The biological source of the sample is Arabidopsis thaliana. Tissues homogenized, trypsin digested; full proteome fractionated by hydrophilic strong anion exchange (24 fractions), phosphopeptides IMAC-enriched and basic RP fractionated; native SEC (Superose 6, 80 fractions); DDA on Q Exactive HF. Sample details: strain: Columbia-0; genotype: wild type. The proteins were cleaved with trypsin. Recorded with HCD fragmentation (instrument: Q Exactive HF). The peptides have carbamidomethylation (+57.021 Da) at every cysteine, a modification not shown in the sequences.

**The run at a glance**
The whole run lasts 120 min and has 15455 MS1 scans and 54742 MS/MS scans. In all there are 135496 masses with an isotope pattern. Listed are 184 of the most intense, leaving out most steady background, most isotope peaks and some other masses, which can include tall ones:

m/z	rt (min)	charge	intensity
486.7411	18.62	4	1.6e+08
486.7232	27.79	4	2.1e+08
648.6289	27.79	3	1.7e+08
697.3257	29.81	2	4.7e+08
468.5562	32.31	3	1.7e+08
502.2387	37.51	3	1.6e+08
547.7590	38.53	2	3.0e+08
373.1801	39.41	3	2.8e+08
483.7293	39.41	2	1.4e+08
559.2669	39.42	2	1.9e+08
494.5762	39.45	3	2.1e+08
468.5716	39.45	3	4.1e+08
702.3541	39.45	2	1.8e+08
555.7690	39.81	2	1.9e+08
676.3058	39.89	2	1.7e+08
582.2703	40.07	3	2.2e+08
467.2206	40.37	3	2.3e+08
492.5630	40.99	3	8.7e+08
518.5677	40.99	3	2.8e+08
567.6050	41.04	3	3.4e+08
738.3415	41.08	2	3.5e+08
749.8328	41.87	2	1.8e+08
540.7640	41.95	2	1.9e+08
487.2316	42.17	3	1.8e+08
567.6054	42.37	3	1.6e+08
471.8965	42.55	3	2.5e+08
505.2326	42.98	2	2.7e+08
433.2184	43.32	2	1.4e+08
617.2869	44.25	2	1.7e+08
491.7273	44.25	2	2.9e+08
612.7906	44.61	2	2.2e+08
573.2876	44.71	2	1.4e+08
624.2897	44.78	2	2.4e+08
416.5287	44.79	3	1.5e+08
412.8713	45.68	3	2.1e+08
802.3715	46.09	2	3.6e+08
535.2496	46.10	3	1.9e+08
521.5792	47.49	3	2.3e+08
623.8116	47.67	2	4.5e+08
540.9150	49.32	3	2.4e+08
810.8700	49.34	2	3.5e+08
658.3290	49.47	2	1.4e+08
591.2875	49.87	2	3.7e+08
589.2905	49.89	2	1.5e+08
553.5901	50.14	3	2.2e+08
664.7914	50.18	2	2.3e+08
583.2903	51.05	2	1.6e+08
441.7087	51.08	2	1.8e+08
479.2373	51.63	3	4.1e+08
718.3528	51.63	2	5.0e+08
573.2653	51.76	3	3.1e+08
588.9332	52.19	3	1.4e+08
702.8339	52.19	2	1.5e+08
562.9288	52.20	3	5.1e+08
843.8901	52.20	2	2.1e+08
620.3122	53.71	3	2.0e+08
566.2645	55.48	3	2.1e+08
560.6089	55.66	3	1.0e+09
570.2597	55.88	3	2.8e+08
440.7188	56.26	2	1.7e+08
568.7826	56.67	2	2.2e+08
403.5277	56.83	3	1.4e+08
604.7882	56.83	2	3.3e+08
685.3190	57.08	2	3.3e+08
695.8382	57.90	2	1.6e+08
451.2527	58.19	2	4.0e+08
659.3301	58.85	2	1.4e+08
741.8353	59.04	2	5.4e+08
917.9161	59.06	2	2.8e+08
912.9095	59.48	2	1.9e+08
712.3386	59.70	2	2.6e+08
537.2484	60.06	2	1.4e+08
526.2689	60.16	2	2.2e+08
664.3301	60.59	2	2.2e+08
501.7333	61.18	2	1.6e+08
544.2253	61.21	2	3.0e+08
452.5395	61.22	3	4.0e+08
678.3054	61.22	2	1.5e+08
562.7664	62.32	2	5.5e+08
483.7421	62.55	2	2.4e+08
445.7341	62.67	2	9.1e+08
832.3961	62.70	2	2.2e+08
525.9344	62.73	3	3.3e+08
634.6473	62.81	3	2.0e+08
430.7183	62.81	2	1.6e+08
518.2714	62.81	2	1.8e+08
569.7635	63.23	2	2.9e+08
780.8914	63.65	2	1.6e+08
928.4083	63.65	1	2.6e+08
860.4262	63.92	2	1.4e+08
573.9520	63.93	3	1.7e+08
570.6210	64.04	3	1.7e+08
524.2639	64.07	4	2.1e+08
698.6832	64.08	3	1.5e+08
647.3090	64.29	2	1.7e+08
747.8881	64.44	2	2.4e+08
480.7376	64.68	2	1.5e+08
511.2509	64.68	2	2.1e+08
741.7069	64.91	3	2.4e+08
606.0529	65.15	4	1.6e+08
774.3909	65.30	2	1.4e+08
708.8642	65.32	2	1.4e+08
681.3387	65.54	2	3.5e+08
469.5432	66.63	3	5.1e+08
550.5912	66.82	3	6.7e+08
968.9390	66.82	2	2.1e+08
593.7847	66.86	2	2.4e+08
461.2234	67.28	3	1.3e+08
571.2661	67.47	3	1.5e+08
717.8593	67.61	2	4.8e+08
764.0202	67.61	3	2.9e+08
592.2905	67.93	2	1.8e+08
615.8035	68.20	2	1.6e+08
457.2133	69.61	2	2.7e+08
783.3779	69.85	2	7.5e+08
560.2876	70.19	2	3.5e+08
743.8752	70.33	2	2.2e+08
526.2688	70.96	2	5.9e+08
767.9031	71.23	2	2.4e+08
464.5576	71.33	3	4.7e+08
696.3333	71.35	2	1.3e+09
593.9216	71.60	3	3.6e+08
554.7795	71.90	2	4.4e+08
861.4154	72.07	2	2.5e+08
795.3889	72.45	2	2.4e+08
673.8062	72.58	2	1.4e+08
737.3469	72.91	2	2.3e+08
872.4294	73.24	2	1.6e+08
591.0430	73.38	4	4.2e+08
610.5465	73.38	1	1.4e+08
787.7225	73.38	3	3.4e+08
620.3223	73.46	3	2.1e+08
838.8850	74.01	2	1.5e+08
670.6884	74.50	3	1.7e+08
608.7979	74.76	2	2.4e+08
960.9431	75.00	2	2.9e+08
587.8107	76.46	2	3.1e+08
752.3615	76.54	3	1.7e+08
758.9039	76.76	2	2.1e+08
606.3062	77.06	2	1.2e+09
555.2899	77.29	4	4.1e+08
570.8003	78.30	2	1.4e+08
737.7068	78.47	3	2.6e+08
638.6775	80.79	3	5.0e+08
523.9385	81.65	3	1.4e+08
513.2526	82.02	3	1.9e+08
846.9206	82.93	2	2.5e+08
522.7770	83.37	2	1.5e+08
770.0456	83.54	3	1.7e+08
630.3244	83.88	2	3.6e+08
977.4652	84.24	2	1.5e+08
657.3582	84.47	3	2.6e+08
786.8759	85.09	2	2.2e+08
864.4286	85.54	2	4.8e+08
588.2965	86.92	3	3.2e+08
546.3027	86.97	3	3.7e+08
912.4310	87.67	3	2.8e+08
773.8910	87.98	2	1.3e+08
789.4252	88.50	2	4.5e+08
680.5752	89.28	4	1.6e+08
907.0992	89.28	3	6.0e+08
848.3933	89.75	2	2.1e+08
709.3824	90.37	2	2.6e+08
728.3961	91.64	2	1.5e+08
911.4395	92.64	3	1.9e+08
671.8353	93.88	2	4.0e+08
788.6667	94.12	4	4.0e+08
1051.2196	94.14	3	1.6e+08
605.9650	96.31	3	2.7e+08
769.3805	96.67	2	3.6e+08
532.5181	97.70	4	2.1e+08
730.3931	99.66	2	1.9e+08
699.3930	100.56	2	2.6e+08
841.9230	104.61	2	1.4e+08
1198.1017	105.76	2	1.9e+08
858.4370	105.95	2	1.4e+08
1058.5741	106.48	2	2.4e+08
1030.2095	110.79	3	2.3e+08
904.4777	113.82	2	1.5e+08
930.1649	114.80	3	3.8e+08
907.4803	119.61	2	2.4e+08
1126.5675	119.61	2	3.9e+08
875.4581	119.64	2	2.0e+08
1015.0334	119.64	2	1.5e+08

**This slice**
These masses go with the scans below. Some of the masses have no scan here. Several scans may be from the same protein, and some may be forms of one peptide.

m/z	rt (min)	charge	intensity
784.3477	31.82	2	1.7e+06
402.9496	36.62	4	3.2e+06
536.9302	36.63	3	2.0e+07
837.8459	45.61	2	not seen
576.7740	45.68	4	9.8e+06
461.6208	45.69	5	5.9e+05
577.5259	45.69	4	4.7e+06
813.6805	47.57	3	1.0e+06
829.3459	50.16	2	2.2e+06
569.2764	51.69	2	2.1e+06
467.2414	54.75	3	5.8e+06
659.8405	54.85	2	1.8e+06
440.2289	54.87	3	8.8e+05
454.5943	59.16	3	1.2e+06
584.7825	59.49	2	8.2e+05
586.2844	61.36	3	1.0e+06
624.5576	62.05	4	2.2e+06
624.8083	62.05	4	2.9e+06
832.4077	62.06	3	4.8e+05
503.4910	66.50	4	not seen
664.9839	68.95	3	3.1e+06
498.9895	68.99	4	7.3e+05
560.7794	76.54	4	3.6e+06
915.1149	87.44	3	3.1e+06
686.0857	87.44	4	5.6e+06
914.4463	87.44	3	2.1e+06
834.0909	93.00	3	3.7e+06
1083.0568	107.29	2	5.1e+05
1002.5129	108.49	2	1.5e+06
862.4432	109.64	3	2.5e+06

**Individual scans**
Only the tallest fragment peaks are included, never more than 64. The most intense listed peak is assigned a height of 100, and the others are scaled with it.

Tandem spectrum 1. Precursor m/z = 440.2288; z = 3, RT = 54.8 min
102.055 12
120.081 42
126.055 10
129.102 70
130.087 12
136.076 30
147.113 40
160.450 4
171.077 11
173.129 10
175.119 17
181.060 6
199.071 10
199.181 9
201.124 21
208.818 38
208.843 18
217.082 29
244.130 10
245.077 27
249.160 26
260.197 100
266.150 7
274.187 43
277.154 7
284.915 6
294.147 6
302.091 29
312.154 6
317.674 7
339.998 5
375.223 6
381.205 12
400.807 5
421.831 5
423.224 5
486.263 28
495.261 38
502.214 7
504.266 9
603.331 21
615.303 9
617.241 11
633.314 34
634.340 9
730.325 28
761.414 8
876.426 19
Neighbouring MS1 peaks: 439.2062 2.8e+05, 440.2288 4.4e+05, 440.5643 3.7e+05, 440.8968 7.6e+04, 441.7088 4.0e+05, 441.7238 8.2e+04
Peptide: ESLLDKEEDLK 0.99
From: Putative WEB family protein At1g65010, chloroplastic (At1g65010, F4I8B9)
Peak identities:
102.06	a1
129.10	y1-18
130.09	y1-17
147.11	y1
173.13	int(SL-28)
199.07	b2-18
201.12	int(SL)
217.08	b2
244.13	int(DK)
245.08	int(ED)
260.20	y2
312.15	b3-18
375.22	y3
381.21	y6^2
495.26	y8^2
502.21	int(DKEE)
504.27	y4
615.30	y5-18
633.31	y5
876.43	y7

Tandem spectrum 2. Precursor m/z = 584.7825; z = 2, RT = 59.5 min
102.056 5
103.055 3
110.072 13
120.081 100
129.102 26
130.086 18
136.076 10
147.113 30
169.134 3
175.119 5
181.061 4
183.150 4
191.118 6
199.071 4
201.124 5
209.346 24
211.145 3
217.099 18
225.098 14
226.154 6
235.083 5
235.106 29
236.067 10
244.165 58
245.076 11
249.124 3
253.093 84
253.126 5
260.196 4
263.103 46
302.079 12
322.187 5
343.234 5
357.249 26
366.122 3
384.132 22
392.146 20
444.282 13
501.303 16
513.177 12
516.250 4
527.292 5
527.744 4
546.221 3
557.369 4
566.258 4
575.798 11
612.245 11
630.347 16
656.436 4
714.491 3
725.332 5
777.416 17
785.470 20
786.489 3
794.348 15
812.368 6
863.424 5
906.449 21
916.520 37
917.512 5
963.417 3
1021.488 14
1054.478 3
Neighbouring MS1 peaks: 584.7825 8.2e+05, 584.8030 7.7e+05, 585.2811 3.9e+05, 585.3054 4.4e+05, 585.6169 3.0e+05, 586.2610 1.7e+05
Peptide: none found
A peptide near this m/z would explain some peaks: DHMEVLSPIK (2+), giving y1 147.11, b2 253.09, y2 260.20, y3 357.25, b3 384.13, y4 444.28, b4 513.18, y5 557.37, b5 612.25, y6 656.44, b6 725.33, y8 916.52

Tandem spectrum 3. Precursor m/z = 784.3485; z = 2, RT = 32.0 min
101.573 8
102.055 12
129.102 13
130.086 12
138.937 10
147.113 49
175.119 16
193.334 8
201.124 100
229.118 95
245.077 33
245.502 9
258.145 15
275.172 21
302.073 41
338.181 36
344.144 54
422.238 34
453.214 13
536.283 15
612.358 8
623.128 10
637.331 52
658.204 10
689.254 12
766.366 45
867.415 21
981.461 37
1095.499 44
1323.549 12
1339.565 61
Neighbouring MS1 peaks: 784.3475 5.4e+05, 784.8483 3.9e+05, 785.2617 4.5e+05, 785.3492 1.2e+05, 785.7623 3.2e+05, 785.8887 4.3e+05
Peptide: VEDENNTETNFQK 0.99
From: Condensin complex subunit 2 (CAPH, Q564K3)
Peak identities:
102.06	imm(E)
129.10	y1-18
130.09	y1-17
147.11	y1
201.12	a2
229.12	b2
245.08	int(ED)
258.15	y2-17
275.17	y2
344.14	b3
422.24	y3
536.28	y4
637.33	y5
766.37	y6
867.42	y7
981.46	y8
1095.50	y9
1339.57	y11

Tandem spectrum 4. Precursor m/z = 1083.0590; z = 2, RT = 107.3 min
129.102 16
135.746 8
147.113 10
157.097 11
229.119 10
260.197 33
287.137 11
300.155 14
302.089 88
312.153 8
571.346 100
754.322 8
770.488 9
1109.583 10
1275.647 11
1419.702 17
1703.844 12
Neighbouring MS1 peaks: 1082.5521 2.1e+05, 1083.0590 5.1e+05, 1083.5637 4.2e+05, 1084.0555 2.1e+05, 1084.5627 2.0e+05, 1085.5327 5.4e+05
Peptide: IDALNSYINSDFQIPVDIK 0.90
From: Aluminum-activated malate transporter 1 (ALMT1, Q9SJE9)
Peak identities:
129.10	y1-18
147.11	y1
229.12	b2
260.20	y2
300.16	b3
312.15	int(PVD)
571.35	y5
1275.65	y11

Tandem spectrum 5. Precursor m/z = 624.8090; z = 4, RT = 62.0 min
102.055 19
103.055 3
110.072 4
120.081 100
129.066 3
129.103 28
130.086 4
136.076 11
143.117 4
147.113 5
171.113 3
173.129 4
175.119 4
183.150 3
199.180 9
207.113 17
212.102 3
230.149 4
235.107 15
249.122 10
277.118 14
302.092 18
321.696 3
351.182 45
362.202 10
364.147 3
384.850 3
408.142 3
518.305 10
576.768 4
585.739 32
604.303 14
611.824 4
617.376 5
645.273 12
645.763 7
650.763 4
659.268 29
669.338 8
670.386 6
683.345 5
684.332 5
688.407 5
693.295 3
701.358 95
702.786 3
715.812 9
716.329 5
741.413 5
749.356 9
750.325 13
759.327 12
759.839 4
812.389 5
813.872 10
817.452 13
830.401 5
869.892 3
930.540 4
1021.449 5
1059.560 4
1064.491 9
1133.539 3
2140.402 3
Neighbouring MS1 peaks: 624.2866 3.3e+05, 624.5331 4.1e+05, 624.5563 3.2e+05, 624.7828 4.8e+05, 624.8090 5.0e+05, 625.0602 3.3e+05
Peptide: VAKEELAQECDYEIEAVSQKR via the M+1 peak 0.99
From: Protein ABC transporter 1, mitochondrial (ABC1, Q9SBB2)
Peak identities:
102.06	imm(E)
136.08	imm(Y)
143.12	a2
171.11	b2
175.12	y1
362.20	b7-18^2
518.31	y4
611.82	y10^2
617.38	y5
669.34	y11^2
670.39	b6
688.41	y6
741.41	b7
749.36	y12^2
813.87	y13^2
817.45	y7
930.54	y8

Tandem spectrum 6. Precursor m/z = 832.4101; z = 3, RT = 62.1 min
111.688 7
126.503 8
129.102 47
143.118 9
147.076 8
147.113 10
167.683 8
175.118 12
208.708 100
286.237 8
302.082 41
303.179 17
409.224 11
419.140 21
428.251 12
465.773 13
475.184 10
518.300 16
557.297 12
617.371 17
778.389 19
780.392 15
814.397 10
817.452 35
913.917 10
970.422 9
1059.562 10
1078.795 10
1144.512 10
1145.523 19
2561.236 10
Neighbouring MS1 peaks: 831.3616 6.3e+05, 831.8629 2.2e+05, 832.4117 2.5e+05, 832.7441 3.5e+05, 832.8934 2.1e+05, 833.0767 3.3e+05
Peptide: VAKEELAQECDYEIEAVSQKR 0.90
From: Protein ABC transporter 1, mitochondrial (ABC1, Q9SBB2)
Peak identities:
143.12	a2
175.12	y1
409.22	y7^2
428.25	b4
465.77	y8^2
518.30	y4
557.30	b5
617.37	y5
817.45	y7
1059.56	y9

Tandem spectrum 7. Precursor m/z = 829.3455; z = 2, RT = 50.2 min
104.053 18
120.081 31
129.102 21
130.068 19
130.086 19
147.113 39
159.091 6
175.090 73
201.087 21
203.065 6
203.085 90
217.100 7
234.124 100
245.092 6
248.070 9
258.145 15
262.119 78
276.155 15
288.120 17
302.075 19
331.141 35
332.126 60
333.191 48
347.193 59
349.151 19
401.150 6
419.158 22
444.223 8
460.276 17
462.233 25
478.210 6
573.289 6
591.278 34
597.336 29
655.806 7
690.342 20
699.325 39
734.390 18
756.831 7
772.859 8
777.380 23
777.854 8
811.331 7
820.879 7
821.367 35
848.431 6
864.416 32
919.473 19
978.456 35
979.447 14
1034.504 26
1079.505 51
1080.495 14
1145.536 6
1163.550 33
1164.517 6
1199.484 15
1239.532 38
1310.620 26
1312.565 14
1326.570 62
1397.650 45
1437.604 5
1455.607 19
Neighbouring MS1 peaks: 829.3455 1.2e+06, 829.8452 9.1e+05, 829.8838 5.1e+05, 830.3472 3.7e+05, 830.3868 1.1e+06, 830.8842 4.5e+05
Peptide: MAESCTNSSVEEWK 0.99
From: Putative WEB family protein At1g65010, chloroplastic (At1g65010, F4I8B9)
Peak identities:
104.05	imm(M)
129.10	y1-18
130.09	y1-17
147.11	y1
159.09	imm(W)
175.09	a2
201.09	int(AE)
203.09	b2
248.07	int(SC)
288.12	int(AES)
332.13	b3
333.19	y2
401.15	b4-18
419.16	b4
444.22	y3-18
462.23	y3
591.28	y4
690.34	y5
777.38	y6
864.42	y7
978.46	y8
1079.51	y9
1239.53	y10
1326.57	y11
1437.60	y12-18
1455.61	y12

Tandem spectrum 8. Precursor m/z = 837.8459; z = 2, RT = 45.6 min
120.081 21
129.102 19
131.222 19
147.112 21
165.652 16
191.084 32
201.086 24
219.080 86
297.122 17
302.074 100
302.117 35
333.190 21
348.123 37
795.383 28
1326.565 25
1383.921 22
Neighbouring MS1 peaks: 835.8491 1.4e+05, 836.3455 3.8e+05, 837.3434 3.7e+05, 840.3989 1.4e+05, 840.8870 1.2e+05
Peptide: M(ox)AESCTNSSVEEWK via the M+1 peak 0.90
From: Putative WEB family protein At1g65010, chloroplastic (At1g65010, F4I8B9)
Peak identities:
129.10	y1-18
147.11	y1
191.08	a2
201.09	int(AE)
219.08	b2
333.19	y2
348.12	b3
1326.57	y11

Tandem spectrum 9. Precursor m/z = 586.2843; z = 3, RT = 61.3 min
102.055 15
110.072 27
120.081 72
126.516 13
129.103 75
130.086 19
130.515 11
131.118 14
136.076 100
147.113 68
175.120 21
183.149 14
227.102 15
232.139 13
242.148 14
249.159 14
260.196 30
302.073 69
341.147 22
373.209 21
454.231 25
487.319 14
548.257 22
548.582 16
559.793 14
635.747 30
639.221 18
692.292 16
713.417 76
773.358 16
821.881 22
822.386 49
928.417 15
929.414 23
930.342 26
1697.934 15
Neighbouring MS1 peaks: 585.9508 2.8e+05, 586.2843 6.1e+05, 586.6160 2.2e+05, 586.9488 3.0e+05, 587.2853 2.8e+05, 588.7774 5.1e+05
Peptide: LPEDCHYQPENLIK via the M+1 peak 0.99
From: Condensin complex subunit 2 (CAPH, Q564K3)
Peak identities:
102.06	imm(E)
110.07	imm(H)
129.10	y1-18
130.09	y1-17
136.08	imm(Y)
147.11	y1
183.15	a2
260.20	y2
341.15	int(PEN)
454.23	int(PENL)
487.32	y4
548.26	y13^3
639.22	int(PEDCH)
692.29	b11^2
713.42	y6
773.36	y12^2
821.88	y13^2
822.39	y13^2 iso1

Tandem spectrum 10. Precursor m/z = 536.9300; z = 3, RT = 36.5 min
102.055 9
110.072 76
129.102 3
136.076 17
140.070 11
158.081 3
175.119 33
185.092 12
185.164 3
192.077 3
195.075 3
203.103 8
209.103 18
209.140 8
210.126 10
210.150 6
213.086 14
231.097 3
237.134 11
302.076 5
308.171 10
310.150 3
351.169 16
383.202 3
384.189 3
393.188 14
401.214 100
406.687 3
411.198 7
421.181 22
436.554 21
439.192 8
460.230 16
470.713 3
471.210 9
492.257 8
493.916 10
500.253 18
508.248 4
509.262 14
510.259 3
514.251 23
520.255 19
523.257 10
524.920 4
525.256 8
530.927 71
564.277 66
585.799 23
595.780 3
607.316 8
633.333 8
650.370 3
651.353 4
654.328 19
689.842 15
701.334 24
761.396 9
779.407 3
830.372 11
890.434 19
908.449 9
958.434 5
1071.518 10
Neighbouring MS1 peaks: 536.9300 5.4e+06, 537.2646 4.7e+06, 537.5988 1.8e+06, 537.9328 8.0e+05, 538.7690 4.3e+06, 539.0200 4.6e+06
Peptide: ETAHVLQEHYPER 0.99
From: CRAL-TRIO domain-containing protein (C24_LOCUS17361, A0A5S9XRC2)
Peak identities:
102.06	a1
110.07	imm(H)
136.08	imm(Y)
175.12	y1
203.10	a2
209.10	int(AH)
209.14	int(HV-28)
213.09	b2-18
231.10	b2
237.13	int(HV)
308.17	int(AHV)
310.15	int(TAH)
351.17	y5^2
383.20	y3-18
384.19	y3-17
401.21	y3
406.69	y6-18^2
411.20	a4
421.18	b4-18
436.55	y10^3
439.19	b4
460.23	y11^3
470.71	y7-18^2
471.21	y7-17^2
493.92	y12^3
508.25	int(LQEH)
514.25	b9-18^2
520.26	b5-18
523.26	b9^2
530.93	p-18^3
564.28	y4
585.80	y9^2
595.78	b10-18^2
633.33	b6-18
651.35	b6
654.33	y10^2
689.84	y11^2
701.33	y5
761.40	b7-18
779.41	b7
830.37	y6
890.43	b8-18
908.45	b8
958.43	y7
1071.52	y8

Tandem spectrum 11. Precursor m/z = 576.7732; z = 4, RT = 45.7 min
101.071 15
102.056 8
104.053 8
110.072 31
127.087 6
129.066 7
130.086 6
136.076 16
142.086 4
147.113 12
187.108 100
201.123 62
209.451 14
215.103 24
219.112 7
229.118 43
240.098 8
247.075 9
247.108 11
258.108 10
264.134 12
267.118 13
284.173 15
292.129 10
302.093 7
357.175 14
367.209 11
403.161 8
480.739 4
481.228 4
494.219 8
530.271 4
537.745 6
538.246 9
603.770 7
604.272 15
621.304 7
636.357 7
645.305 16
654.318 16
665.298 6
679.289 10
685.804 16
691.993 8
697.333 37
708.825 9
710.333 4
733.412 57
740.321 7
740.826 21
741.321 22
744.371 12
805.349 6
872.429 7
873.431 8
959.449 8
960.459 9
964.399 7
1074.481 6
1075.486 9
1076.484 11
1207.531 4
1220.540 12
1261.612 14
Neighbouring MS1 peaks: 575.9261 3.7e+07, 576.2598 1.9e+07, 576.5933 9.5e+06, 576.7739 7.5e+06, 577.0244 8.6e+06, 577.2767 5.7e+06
Peptide: DVEFDRSDVEGNAHPAGPHVR 0.90
From: Dymeclin (AT9943_LOCUS287, A0A7G2DPV3)
Peak identities:
102.06	imm(E)
110.07	imm(H)
187.11	a2
215.10	b2
367.21	y7^2
621.30	y12^2
636.36	y6
654.32	y18^3
697.33	y19^3
733.41	y7
964.40	b8
Probable second peptide in the scan: VEQYMDSGAVDM(ox)VHK (3+), giving y1 147.11, b2 229.12, y2 284.17, b3 357.18, y5 645.31, y6 744.37, y8 872.43

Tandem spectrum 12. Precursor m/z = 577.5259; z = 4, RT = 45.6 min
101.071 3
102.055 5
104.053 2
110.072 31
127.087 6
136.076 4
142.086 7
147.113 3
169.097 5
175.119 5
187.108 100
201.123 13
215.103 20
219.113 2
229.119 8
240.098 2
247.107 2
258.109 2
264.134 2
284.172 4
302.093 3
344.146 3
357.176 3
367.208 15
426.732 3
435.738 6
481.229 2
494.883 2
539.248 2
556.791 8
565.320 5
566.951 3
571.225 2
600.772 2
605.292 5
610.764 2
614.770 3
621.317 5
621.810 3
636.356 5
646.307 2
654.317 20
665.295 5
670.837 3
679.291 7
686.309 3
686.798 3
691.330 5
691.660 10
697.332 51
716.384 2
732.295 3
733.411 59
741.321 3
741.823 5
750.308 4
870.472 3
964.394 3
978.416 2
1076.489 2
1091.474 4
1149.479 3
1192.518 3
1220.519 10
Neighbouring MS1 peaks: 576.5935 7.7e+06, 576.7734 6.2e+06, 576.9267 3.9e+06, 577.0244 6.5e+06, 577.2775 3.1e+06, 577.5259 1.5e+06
Peptide: DVEFDRSDVEGNAHPAGPHVR via the M+3 peak 0.99
From: Dymeclin (AT9943_LOCUS287, A0A7G2DPV3)
Peak identities:
102.06	imm(E)
110.07	imm(H)
169.10	int(PA)
175.12	y1
187.11	a2
201.12	int(VE-28)
215.10	b2
229.12	int(VE)
344.15	b3
367.21	y7^2
435.74	y8^2
556.79	y11^2
565.32	y5
566.95	y16^3
605.29	y17^3
621.32	y12^2
636.36	y6
654.32	y18^3
697.33	y19^3
716.38	y7-17
733.41	y7
870.47	y8
964.39	b8
1192.52	b10

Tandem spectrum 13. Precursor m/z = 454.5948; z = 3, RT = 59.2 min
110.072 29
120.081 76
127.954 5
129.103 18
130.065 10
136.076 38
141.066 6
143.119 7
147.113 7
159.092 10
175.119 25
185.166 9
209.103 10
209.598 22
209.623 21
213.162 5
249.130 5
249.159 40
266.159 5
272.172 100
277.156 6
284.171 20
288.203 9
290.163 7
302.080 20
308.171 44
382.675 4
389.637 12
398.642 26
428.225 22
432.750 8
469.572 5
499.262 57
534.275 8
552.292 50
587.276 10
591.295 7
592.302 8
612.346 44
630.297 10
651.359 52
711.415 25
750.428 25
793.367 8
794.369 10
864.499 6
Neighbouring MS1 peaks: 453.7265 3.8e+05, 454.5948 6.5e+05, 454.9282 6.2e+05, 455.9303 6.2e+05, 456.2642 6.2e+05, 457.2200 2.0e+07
Peptide: HAVPFVVLAGSHK 0.99
From: hypothetical protein (AT9943_LOCUS10370, A0A7G2EKQ1)
Peak identities:
110.07	imm(H)
120.08	imm(F)
129.10	y1-18
147.11	y1
209.10	b2
266.16	y2-18
284.17	y2
290.16	b3-18
308.17	b3
428.23	y4
499.26	y5
552.29	b5
612.35	y6
651.36	b6
711.42	y7
750.43	b7

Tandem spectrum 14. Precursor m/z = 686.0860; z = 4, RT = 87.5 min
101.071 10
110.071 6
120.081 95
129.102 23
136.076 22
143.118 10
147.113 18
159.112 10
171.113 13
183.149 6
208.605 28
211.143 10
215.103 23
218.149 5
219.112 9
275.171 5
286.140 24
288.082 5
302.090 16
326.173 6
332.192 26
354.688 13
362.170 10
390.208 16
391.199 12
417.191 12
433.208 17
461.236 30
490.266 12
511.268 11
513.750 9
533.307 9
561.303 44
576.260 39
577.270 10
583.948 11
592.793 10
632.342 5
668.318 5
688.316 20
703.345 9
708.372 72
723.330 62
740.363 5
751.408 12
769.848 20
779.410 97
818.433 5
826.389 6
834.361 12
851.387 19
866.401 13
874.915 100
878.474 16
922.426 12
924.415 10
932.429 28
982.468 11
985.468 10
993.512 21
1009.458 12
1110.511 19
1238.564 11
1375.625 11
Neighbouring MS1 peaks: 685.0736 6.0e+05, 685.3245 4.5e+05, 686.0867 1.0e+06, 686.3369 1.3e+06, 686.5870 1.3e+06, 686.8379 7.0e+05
Peptide: KFDVAFAVDPLYHQTSAQFDEGGAK 0.99
From: Condensin complex subunit 2 (CAPH, Q564K3)
Peak identities:
101.07	imm(Q)
110.07	imm(H)
120.08	imm(F)
129.10	y1-18
136.08	imm(Y)
143.12	int(VA-28)
147.11	y1
171.11	int(VA)
183.15	int(PL-28)
211.14	int(PL)
215.10	int(DV)
218.15	y2
219.11	int(AF)
275.17	y3
286.14	int(DVA)
326.17	int(DPL)
332.19	y4
354.69	b6^2
362.17	y7^2
390.21	b7^2
391.20	b3
417.19	y8-18^2
433.21	int(FDVA)
461.24	y5
490.27	b4
511.27	int(PLYH)
533.31	a5
561.30	b5
576.26	y6
688.32	y13^2
708.37	b6
723.33	y7
769.85	y14^2
779.41	b7
826.39	y15^2
834.36	y8-17
851.39	y8
866.40	y16-17^2
874.92	y16^2
878.47	b8
922.43	y9
932.43	y17^2
993.51	b9
1009.46	y10
1110.51	y11
1238.56	y12
1375.63	y13

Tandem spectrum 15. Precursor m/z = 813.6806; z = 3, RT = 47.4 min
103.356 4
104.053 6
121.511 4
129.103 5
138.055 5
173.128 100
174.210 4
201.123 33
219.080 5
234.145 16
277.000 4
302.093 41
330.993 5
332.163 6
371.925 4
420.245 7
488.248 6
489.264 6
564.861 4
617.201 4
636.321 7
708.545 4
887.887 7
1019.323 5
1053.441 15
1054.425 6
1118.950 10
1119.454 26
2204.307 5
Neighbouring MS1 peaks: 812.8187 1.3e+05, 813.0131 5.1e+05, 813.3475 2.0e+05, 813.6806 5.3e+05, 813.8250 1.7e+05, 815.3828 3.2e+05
Peptide: SIMSDESMTDKSDDSATSESVSK via the M+2 peak 0.90
From: Dymeclin (AT9943_LOCUS287, A0A7G2DPV3)
Peak identities:
104.05	imm(M)
129.10	y1-18
173.13	a2
201.12	b2
219.08	int(MS)
234.15	y2
332.16	b3
420.25	y4
636.32	y6
887.89	y17^2
1053.44	y20^2
1118.95	y21^2
1119.45	y21^2 iso1

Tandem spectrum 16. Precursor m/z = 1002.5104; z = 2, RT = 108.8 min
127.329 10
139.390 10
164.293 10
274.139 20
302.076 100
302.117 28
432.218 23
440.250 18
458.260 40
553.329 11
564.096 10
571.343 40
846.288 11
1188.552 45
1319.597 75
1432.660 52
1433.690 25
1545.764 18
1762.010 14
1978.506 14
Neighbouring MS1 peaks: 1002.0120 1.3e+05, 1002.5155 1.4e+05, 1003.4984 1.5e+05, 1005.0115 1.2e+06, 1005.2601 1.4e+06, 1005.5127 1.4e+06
Peptide: TTAIAILMNDEGEIVAADR via the M+1 peak 0.90
From: rRNA (cytosine-C(5))-methyltransferase NOP2C (NOP2C, Q84MA1)
Peak identities:
274.14	b3
432.22	y4
440.25	b5-18
458.26	b5
553.33	b6-18
571.34	b6
1188.55	y11
1319.60	y12
1432.66	y13
1545.76	y14

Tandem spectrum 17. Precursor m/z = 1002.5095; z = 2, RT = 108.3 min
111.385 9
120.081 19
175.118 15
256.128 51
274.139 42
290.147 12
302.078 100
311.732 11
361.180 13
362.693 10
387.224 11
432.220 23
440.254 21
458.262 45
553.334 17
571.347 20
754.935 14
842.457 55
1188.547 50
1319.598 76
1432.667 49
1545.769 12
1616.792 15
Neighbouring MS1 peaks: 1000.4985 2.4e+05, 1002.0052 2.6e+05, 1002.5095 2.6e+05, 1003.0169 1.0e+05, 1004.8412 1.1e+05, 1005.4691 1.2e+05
Peptide: TTAIAILMNDEGEIVAADR via the M+1 peak 0.99
From: rRNA (cytosine-C(5))-methyltransferase NOP2C (NOP2C, Q84MA1)
Peak identities:
175.12	y1
256.13	b3-18
274.14	b3
290.15	y2
361.18	y3
387.22	b4
432.22	y4
440.25	b5-18
458.26	b5
553.33	b6-18
571.35	b6
1188.55	y11
1319.60	y12
1432.67	y13
1545.77	y14
1616.79	y15

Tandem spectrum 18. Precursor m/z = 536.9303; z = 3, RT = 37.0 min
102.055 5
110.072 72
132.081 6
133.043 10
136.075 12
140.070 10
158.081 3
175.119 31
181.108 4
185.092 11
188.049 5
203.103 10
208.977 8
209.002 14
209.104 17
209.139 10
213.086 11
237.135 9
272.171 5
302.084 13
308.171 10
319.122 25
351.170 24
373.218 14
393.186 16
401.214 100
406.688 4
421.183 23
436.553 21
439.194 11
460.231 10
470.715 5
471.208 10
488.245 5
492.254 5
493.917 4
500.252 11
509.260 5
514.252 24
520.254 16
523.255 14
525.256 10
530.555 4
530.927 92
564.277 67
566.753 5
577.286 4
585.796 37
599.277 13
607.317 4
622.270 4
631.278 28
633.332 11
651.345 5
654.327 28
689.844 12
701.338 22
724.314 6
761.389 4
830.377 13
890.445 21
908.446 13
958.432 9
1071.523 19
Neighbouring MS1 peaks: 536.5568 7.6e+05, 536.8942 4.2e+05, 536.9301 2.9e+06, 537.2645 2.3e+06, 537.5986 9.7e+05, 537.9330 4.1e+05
The same precursor as scan 10. Shared peaks include that scan's y7, y8, y9^2, y10^2, y10^3, y11^2, y11^3 and y12^3.
Peptide: ETAHVLQEHYPER 0.99
From: CRAL-TRIO domain-containing protein (C24_LOCUS17361, A0A5S9XRC2)
Peak identities:
102.06	a1
110.07	imm(H)
136.08	imm(Y)
175.12	y1
181.11	int(AH-28)
203.10	a2
209.10	int(AH)
209.14	int(HV-28)
213.09	b2-18
237.14	int(HV)
308.17	int(AHV)
351.17	y5^2
401.21	y3
406.69	y6-18^2
421.18	b4-18
436.55	y10^3
439.19	b4
460.23	y11^3
470.72	y7-18^2
471.21	y7-17^2
493.92	y12^3
514.25	b9-18^2
520.25	b5-18
523.26	b9^2
530.93	p-18^3
564.28	y4
577.29	y9-17^2
585.80	y9^2
633.33	b6-18
651.35	b6
654.33	y10^2
689.84	y11^2
701.34	y5
761.39	b7-18
830.38	y6
890.45	b8-18
908.45	b8
958.43	y7
1071.52	y8

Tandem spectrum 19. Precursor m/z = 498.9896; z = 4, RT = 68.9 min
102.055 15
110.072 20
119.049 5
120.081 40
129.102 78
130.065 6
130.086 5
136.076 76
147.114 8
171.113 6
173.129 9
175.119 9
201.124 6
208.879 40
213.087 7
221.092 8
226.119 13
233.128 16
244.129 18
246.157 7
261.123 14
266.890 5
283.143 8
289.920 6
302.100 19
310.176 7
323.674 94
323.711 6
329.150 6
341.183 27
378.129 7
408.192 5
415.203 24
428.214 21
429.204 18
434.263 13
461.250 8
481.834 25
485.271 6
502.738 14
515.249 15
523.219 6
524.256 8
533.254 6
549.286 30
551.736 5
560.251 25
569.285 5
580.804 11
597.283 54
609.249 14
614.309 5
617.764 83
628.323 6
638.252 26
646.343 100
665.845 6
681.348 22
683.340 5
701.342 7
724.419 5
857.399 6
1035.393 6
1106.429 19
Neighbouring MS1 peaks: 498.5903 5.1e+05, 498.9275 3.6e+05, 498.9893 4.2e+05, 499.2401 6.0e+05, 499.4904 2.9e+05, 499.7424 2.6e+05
Peptide: KAMEHPYFDDLPDKSSL 0.99
From: Cyclin-dependent kinase B2-2 (CDKB2-2, Q8LG64)
Peak identities:
102.06	imm(E)
110.07	imm(H)
120.08	imm(F)
136.08	imm(Y)
201.12	y2-18
213.09	int(PD)
233.13	int(PY-28)
244.13	int(DK)
261.12	int(PY)
323.67	y6^2
341.18	int(PDK)
378.13	int(FDD)
408.19	int(PYF)
428.21	int(PDKS)
429.20	b7^2
434.26	y4
502.74	b8^2
515.25	int(PDKSS)
523.22	int(PYFD)
549.29	y5
551.74	b9-17^2
560.25	b9^2
569.29	a5
597.28	b5
609.25	b10-17^2
617.76	b10^2
628.32	y6-18
638.25	int(PYFDD)
646.34	y6
857.40	b7

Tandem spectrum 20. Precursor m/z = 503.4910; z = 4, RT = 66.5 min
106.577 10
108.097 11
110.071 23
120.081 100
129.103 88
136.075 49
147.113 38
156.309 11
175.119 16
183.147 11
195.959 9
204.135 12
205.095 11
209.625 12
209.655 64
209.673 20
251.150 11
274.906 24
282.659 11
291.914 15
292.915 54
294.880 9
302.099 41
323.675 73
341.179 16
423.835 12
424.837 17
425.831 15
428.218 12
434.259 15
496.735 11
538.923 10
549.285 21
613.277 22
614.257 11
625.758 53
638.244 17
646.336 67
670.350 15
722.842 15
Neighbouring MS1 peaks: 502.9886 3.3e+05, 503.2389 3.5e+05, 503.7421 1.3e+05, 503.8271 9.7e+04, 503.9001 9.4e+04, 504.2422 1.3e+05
Peptide: KAM(ox)EHPYFDDLPDKSSL via the M+2 peak 0.90
From: Cyclin-dependent kinase B2-2 (CDKB2-2, Q8LG64)
Peak identities:
110.07	imm(H)
120.08	imm(F)
136.08	imm(Y)
205.10	b5^3
323.68	y6^2
341.18	int(PDK)
434.26	y4
549.29	y5
613.28	b5
625.76	b10^2
638.24	int(PYFDD)
646.34	y6

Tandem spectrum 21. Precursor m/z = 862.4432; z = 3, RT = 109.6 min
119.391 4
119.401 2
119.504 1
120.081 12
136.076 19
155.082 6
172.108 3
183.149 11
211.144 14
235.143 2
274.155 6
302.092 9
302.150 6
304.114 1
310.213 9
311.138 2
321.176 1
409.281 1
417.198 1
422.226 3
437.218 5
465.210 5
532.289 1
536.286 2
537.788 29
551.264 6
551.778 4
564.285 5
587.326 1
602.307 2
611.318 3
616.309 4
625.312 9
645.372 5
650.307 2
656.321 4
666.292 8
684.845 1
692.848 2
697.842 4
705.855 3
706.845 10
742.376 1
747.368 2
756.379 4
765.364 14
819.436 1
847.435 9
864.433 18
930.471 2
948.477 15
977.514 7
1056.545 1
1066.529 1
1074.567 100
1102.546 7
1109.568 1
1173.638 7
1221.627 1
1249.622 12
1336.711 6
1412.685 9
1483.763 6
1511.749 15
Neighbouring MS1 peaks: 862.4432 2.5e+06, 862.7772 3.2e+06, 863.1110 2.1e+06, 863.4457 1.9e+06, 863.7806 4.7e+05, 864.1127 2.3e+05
Peptide: FRDLLSDTPGFYVPLVVDETSSK 0.99
From: Protein ABC transporter 1, mitochondrial (ABC1, Q9SBB2)
Peak identities:
120.08	imm(F)
136.08	imm(Y)
155.08	int(PG)
183.15	int(PL-28)
211.14	int(PL)
302.15	int(PGF)
304.11	int(SDT)
310.21	int(VPL)
311.14	int(FY)
321.18	y3
409.28	int(VPLV)
417.20	int(LSDT)
422.23	y4
465.21	int(PGFY)
532.29	b4
537.79	y10^2
551.26	y5
551.78	b10^2
564.29	int(PGFYV)
587.33	y11^2
616.31	b11-18^2
625.31	b11^2
645.37	b5
666.29	y6
697.84	b12-18^2
706.85	b12^2
747.37	b13-18^2
756.38	b13^2
765.36	y7
819.44	y15^2
847.44	b7
864.43	y8
930.47	b8-18
948.48	b8
977.51	y9
1056.55	y10-18
1074.57	y10
1102.55	b10
1173.64	y11
1221.63	a11
1249.62	b11
1336.71	y12
1412.69	b12
1483.76	y13
1511.75	b13

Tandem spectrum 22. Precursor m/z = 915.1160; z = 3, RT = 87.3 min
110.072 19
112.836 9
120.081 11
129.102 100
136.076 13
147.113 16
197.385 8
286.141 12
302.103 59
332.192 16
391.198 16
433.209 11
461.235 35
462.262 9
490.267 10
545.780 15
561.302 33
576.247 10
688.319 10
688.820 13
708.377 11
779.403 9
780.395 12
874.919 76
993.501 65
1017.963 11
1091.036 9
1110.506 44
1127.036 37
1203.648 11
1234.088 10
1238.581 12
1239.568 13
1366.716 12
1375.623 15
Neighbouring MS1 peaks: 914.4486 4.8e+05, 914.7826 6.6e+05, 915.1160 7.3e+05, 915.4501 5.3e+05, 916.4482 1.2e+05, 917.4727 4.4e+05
Peptide: KFDVAFAVDPLYHQTSAQFDEGGAK via the M+2 peak 0.99
From: Condensin complex subunit 2 (CAPH, Q564K3)
Peak identities:
110.07	imm(H)
120.08	imm(F)
129.10	y1-18
136.08	imm(Y)
147.11	y1
286.14	int(DVA)
332.19	y4
391.20	b3
433.21	int(FDVA)
461.24	y5
490.27	b4
545.78	b10^2
561.30	b5
688.32	y13^2
688.82	y13^2 iso1
708.38	b6
779.40	b7
874.92	y16^2
993.50	b9
1091.04	y20^2
1110.51	y11
1203.65	b11
1234.09	b22^2
1238.58	y12
1366.72	b12
1375.62	y13

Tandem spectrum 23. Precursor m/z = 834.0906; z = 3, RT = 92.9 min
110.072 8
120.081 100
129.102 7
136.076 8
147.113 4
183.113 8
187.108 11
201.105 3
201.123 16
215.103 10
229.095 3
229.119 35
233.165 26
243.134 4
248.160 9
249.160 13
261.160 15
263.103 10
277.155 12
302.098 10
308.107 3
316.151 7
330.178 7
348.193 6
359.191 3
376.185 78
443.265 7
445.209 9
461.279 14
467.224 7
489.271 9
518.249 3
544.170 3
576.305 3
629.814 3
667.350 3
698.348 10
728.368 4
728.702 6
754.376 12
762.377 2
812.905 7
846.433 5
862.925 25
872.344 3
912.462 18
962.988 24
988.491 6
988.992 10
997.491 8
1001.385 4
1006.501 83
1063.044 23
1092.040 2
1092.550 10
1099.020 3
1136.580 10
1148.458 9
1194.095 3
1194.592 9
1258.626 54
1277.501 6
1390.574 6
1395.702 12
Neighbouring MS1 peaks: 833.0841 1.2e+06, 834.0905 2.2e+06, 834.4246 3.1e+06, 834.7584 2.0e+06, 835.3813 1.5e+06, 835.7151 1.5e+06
Peptide: LDFLSTVTEVHPSLDEANGVQTK 0.99
From: 65-kDa microtubule-associated protein 2 (MAP65-2, Q8LEG3)
Peak identities:
110.07	imm(H)
120.08	imm(F)
129.10	y1-18
147.11	y1
201.12	a2
229.12	b2
233.17	int(FL-28)
248.16	y2
261.16	int(FL)
263.10	int(DF)
316.15	int(SLD)
348.19	a3
376.19	b3
461.28	a4
467.22	int(TEVH)
489.27	b4
576.31	b5
629.81	y12^2
698.35	y13^2
846.43	y8
862.93	y16^2
912.46	y17^2
962.99	y18^2
988.49	b9-18
997.49	y19-18^2
1006.50	b9
1063.04	b20^2
1136.58	y21^2
1194.10	y22^2
1258.63	y12
1395.70	y13

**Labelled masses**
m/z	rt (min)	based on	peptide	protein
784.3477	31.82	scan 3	VEDENNTETNFQK	CAPH
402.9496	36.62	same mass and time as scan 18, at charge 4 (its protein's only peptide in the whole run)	ETAHVLQEHYPER	CRAL-TRIO domain-containing protein (A0A5S9XRC2) (rests on one peptide)
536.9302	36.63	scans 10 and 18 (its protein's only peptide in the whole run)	ETAHVLQEHYPER	CRAL-TRIO domain-containing protein (A0A5S9XRC2) (rests on one peptide)
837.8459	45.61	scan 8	M(ox)AESCTNSSVEEWK via the M+1 peak	At1g65010
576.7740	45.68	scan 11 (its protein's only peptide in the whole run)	DVEFDRSDVEGNAHPAGPHVR	Dymeclin (A0A7G2DPV3) (rests on one peptide)
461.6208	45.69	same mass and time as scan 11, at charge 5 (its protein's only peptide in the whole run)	DVEFDRSDVEGNAHPAGPHVR	Dymeclin (A0A7G2DPV3) (rests on one peptide)
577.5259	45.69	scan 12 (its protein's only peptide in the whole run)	DVEFDRSDVEGNAHPAGPHVR via the M+3 peak	Dymeclin (A0A7G2DPV3) (rests on one peptide)
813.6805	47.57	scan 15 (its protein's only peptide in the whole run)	SIMSDESMTDKSDDSATSESVSK via the M+2 peak	Dymeclin (A0A7G2DPV3) (rests on one peptide)
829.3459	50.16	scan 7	MAESCTNSSVEEWK	At1g65010
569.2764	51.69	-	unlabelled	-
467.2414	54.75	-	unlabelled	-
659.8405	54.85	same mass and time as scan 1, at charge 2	ESLLDKEEDLK	At1g65010
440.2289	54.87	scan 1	ESLLDKEEDLK	At1g65010
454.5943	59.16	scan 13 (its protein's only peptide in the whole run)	HAVPFVVLAGSHK	hypothetical protein (A0A7G2EKQ1) (rests on one peptide)
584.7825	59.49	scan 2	unlabelled	-
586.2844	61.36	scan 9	LPEDCHYQPENLIK via the M+1 peak	CAPH
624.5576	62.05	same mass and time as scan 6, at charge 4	VAKEELAQECDYEIEAVSQKR	ABC1
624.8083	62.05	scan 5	VAKEELAQECDYEIEAVSQKR via the M+1 peak	ABC1
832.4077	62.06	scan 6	VAKEELAQECDYEIEAVSQKR	ABC1
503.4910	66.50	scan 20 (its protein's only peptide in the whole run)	KAM(ox)EHPYFDDLPDKSSL via the M+2 peak	CDKB2-2 (rests on one peptide)
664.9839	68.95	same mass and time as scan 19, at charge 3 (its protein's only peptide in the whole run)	KAMEHPYFDDLPDKSSL	CDKB2-2 (rests on one peptide)
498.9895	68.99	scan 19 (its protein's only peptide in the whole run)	KAMEHPYFDDLPDKSSL	CDKB2-2 (rests on one peptide)
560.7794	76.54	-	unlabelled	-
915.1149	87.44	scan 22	KFDVAFAVDPLYHQTSAQFDEGGAK via the M+2 peak	CAPH
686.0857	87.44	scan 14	KFDVAFAVDPLYHQTSAQFDEGGAK	CAPH
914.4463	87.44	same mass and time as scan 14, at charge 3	KFDVAFAVDPLYHQTSAQFDEGGAK	CAPH
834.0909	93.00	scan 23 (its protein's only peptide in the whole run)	LDFLSTVTEVHPSLDEANGVQTK	MAP65-2 (rests on one peptide)
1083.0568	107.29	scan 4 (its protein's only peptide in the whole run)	IDALNSYINSDFQIPVDIK	ALMT1 (rests on one peptide)
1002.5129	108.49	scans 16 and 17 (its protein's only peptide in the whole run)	TTAIAILMNDEGEIVAADR via the M+1 peak	NOP2C (rests on one peptide)
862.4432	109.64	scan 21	FRDLLSDTPGFYVPLVVDETSSK	ABC1

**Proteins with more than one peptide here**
- Scans 1, 7 and 8: 2 peptides of Putative WEB family protein At1g65010, chloroplastic (At1g65010, F4I8B9). These scans cover residues 300-313 and 616-626 of its 1345 residues.
- Scans 3, 9, 14 and 22: 3 peptides of Condensin complex subunit 2 (CAPH, Q564K3). These scans cover residues 111-123, 202-226 and 483-496 of its 671 residues.
- Scans 5, 6 and 21: 2 peptides of Protein ABC transporter 1, mitochondrial (ABC1, Q9SBB2). These scans cover residues 362-405 of its 623 residues.
- Scans 11, 12 and 15: 2 peptides of Dymeclin (AT9943_LOCUS287, A0A7G2DPV3). These scans cover residues 294-316 and 335-355 of its 1849 residues.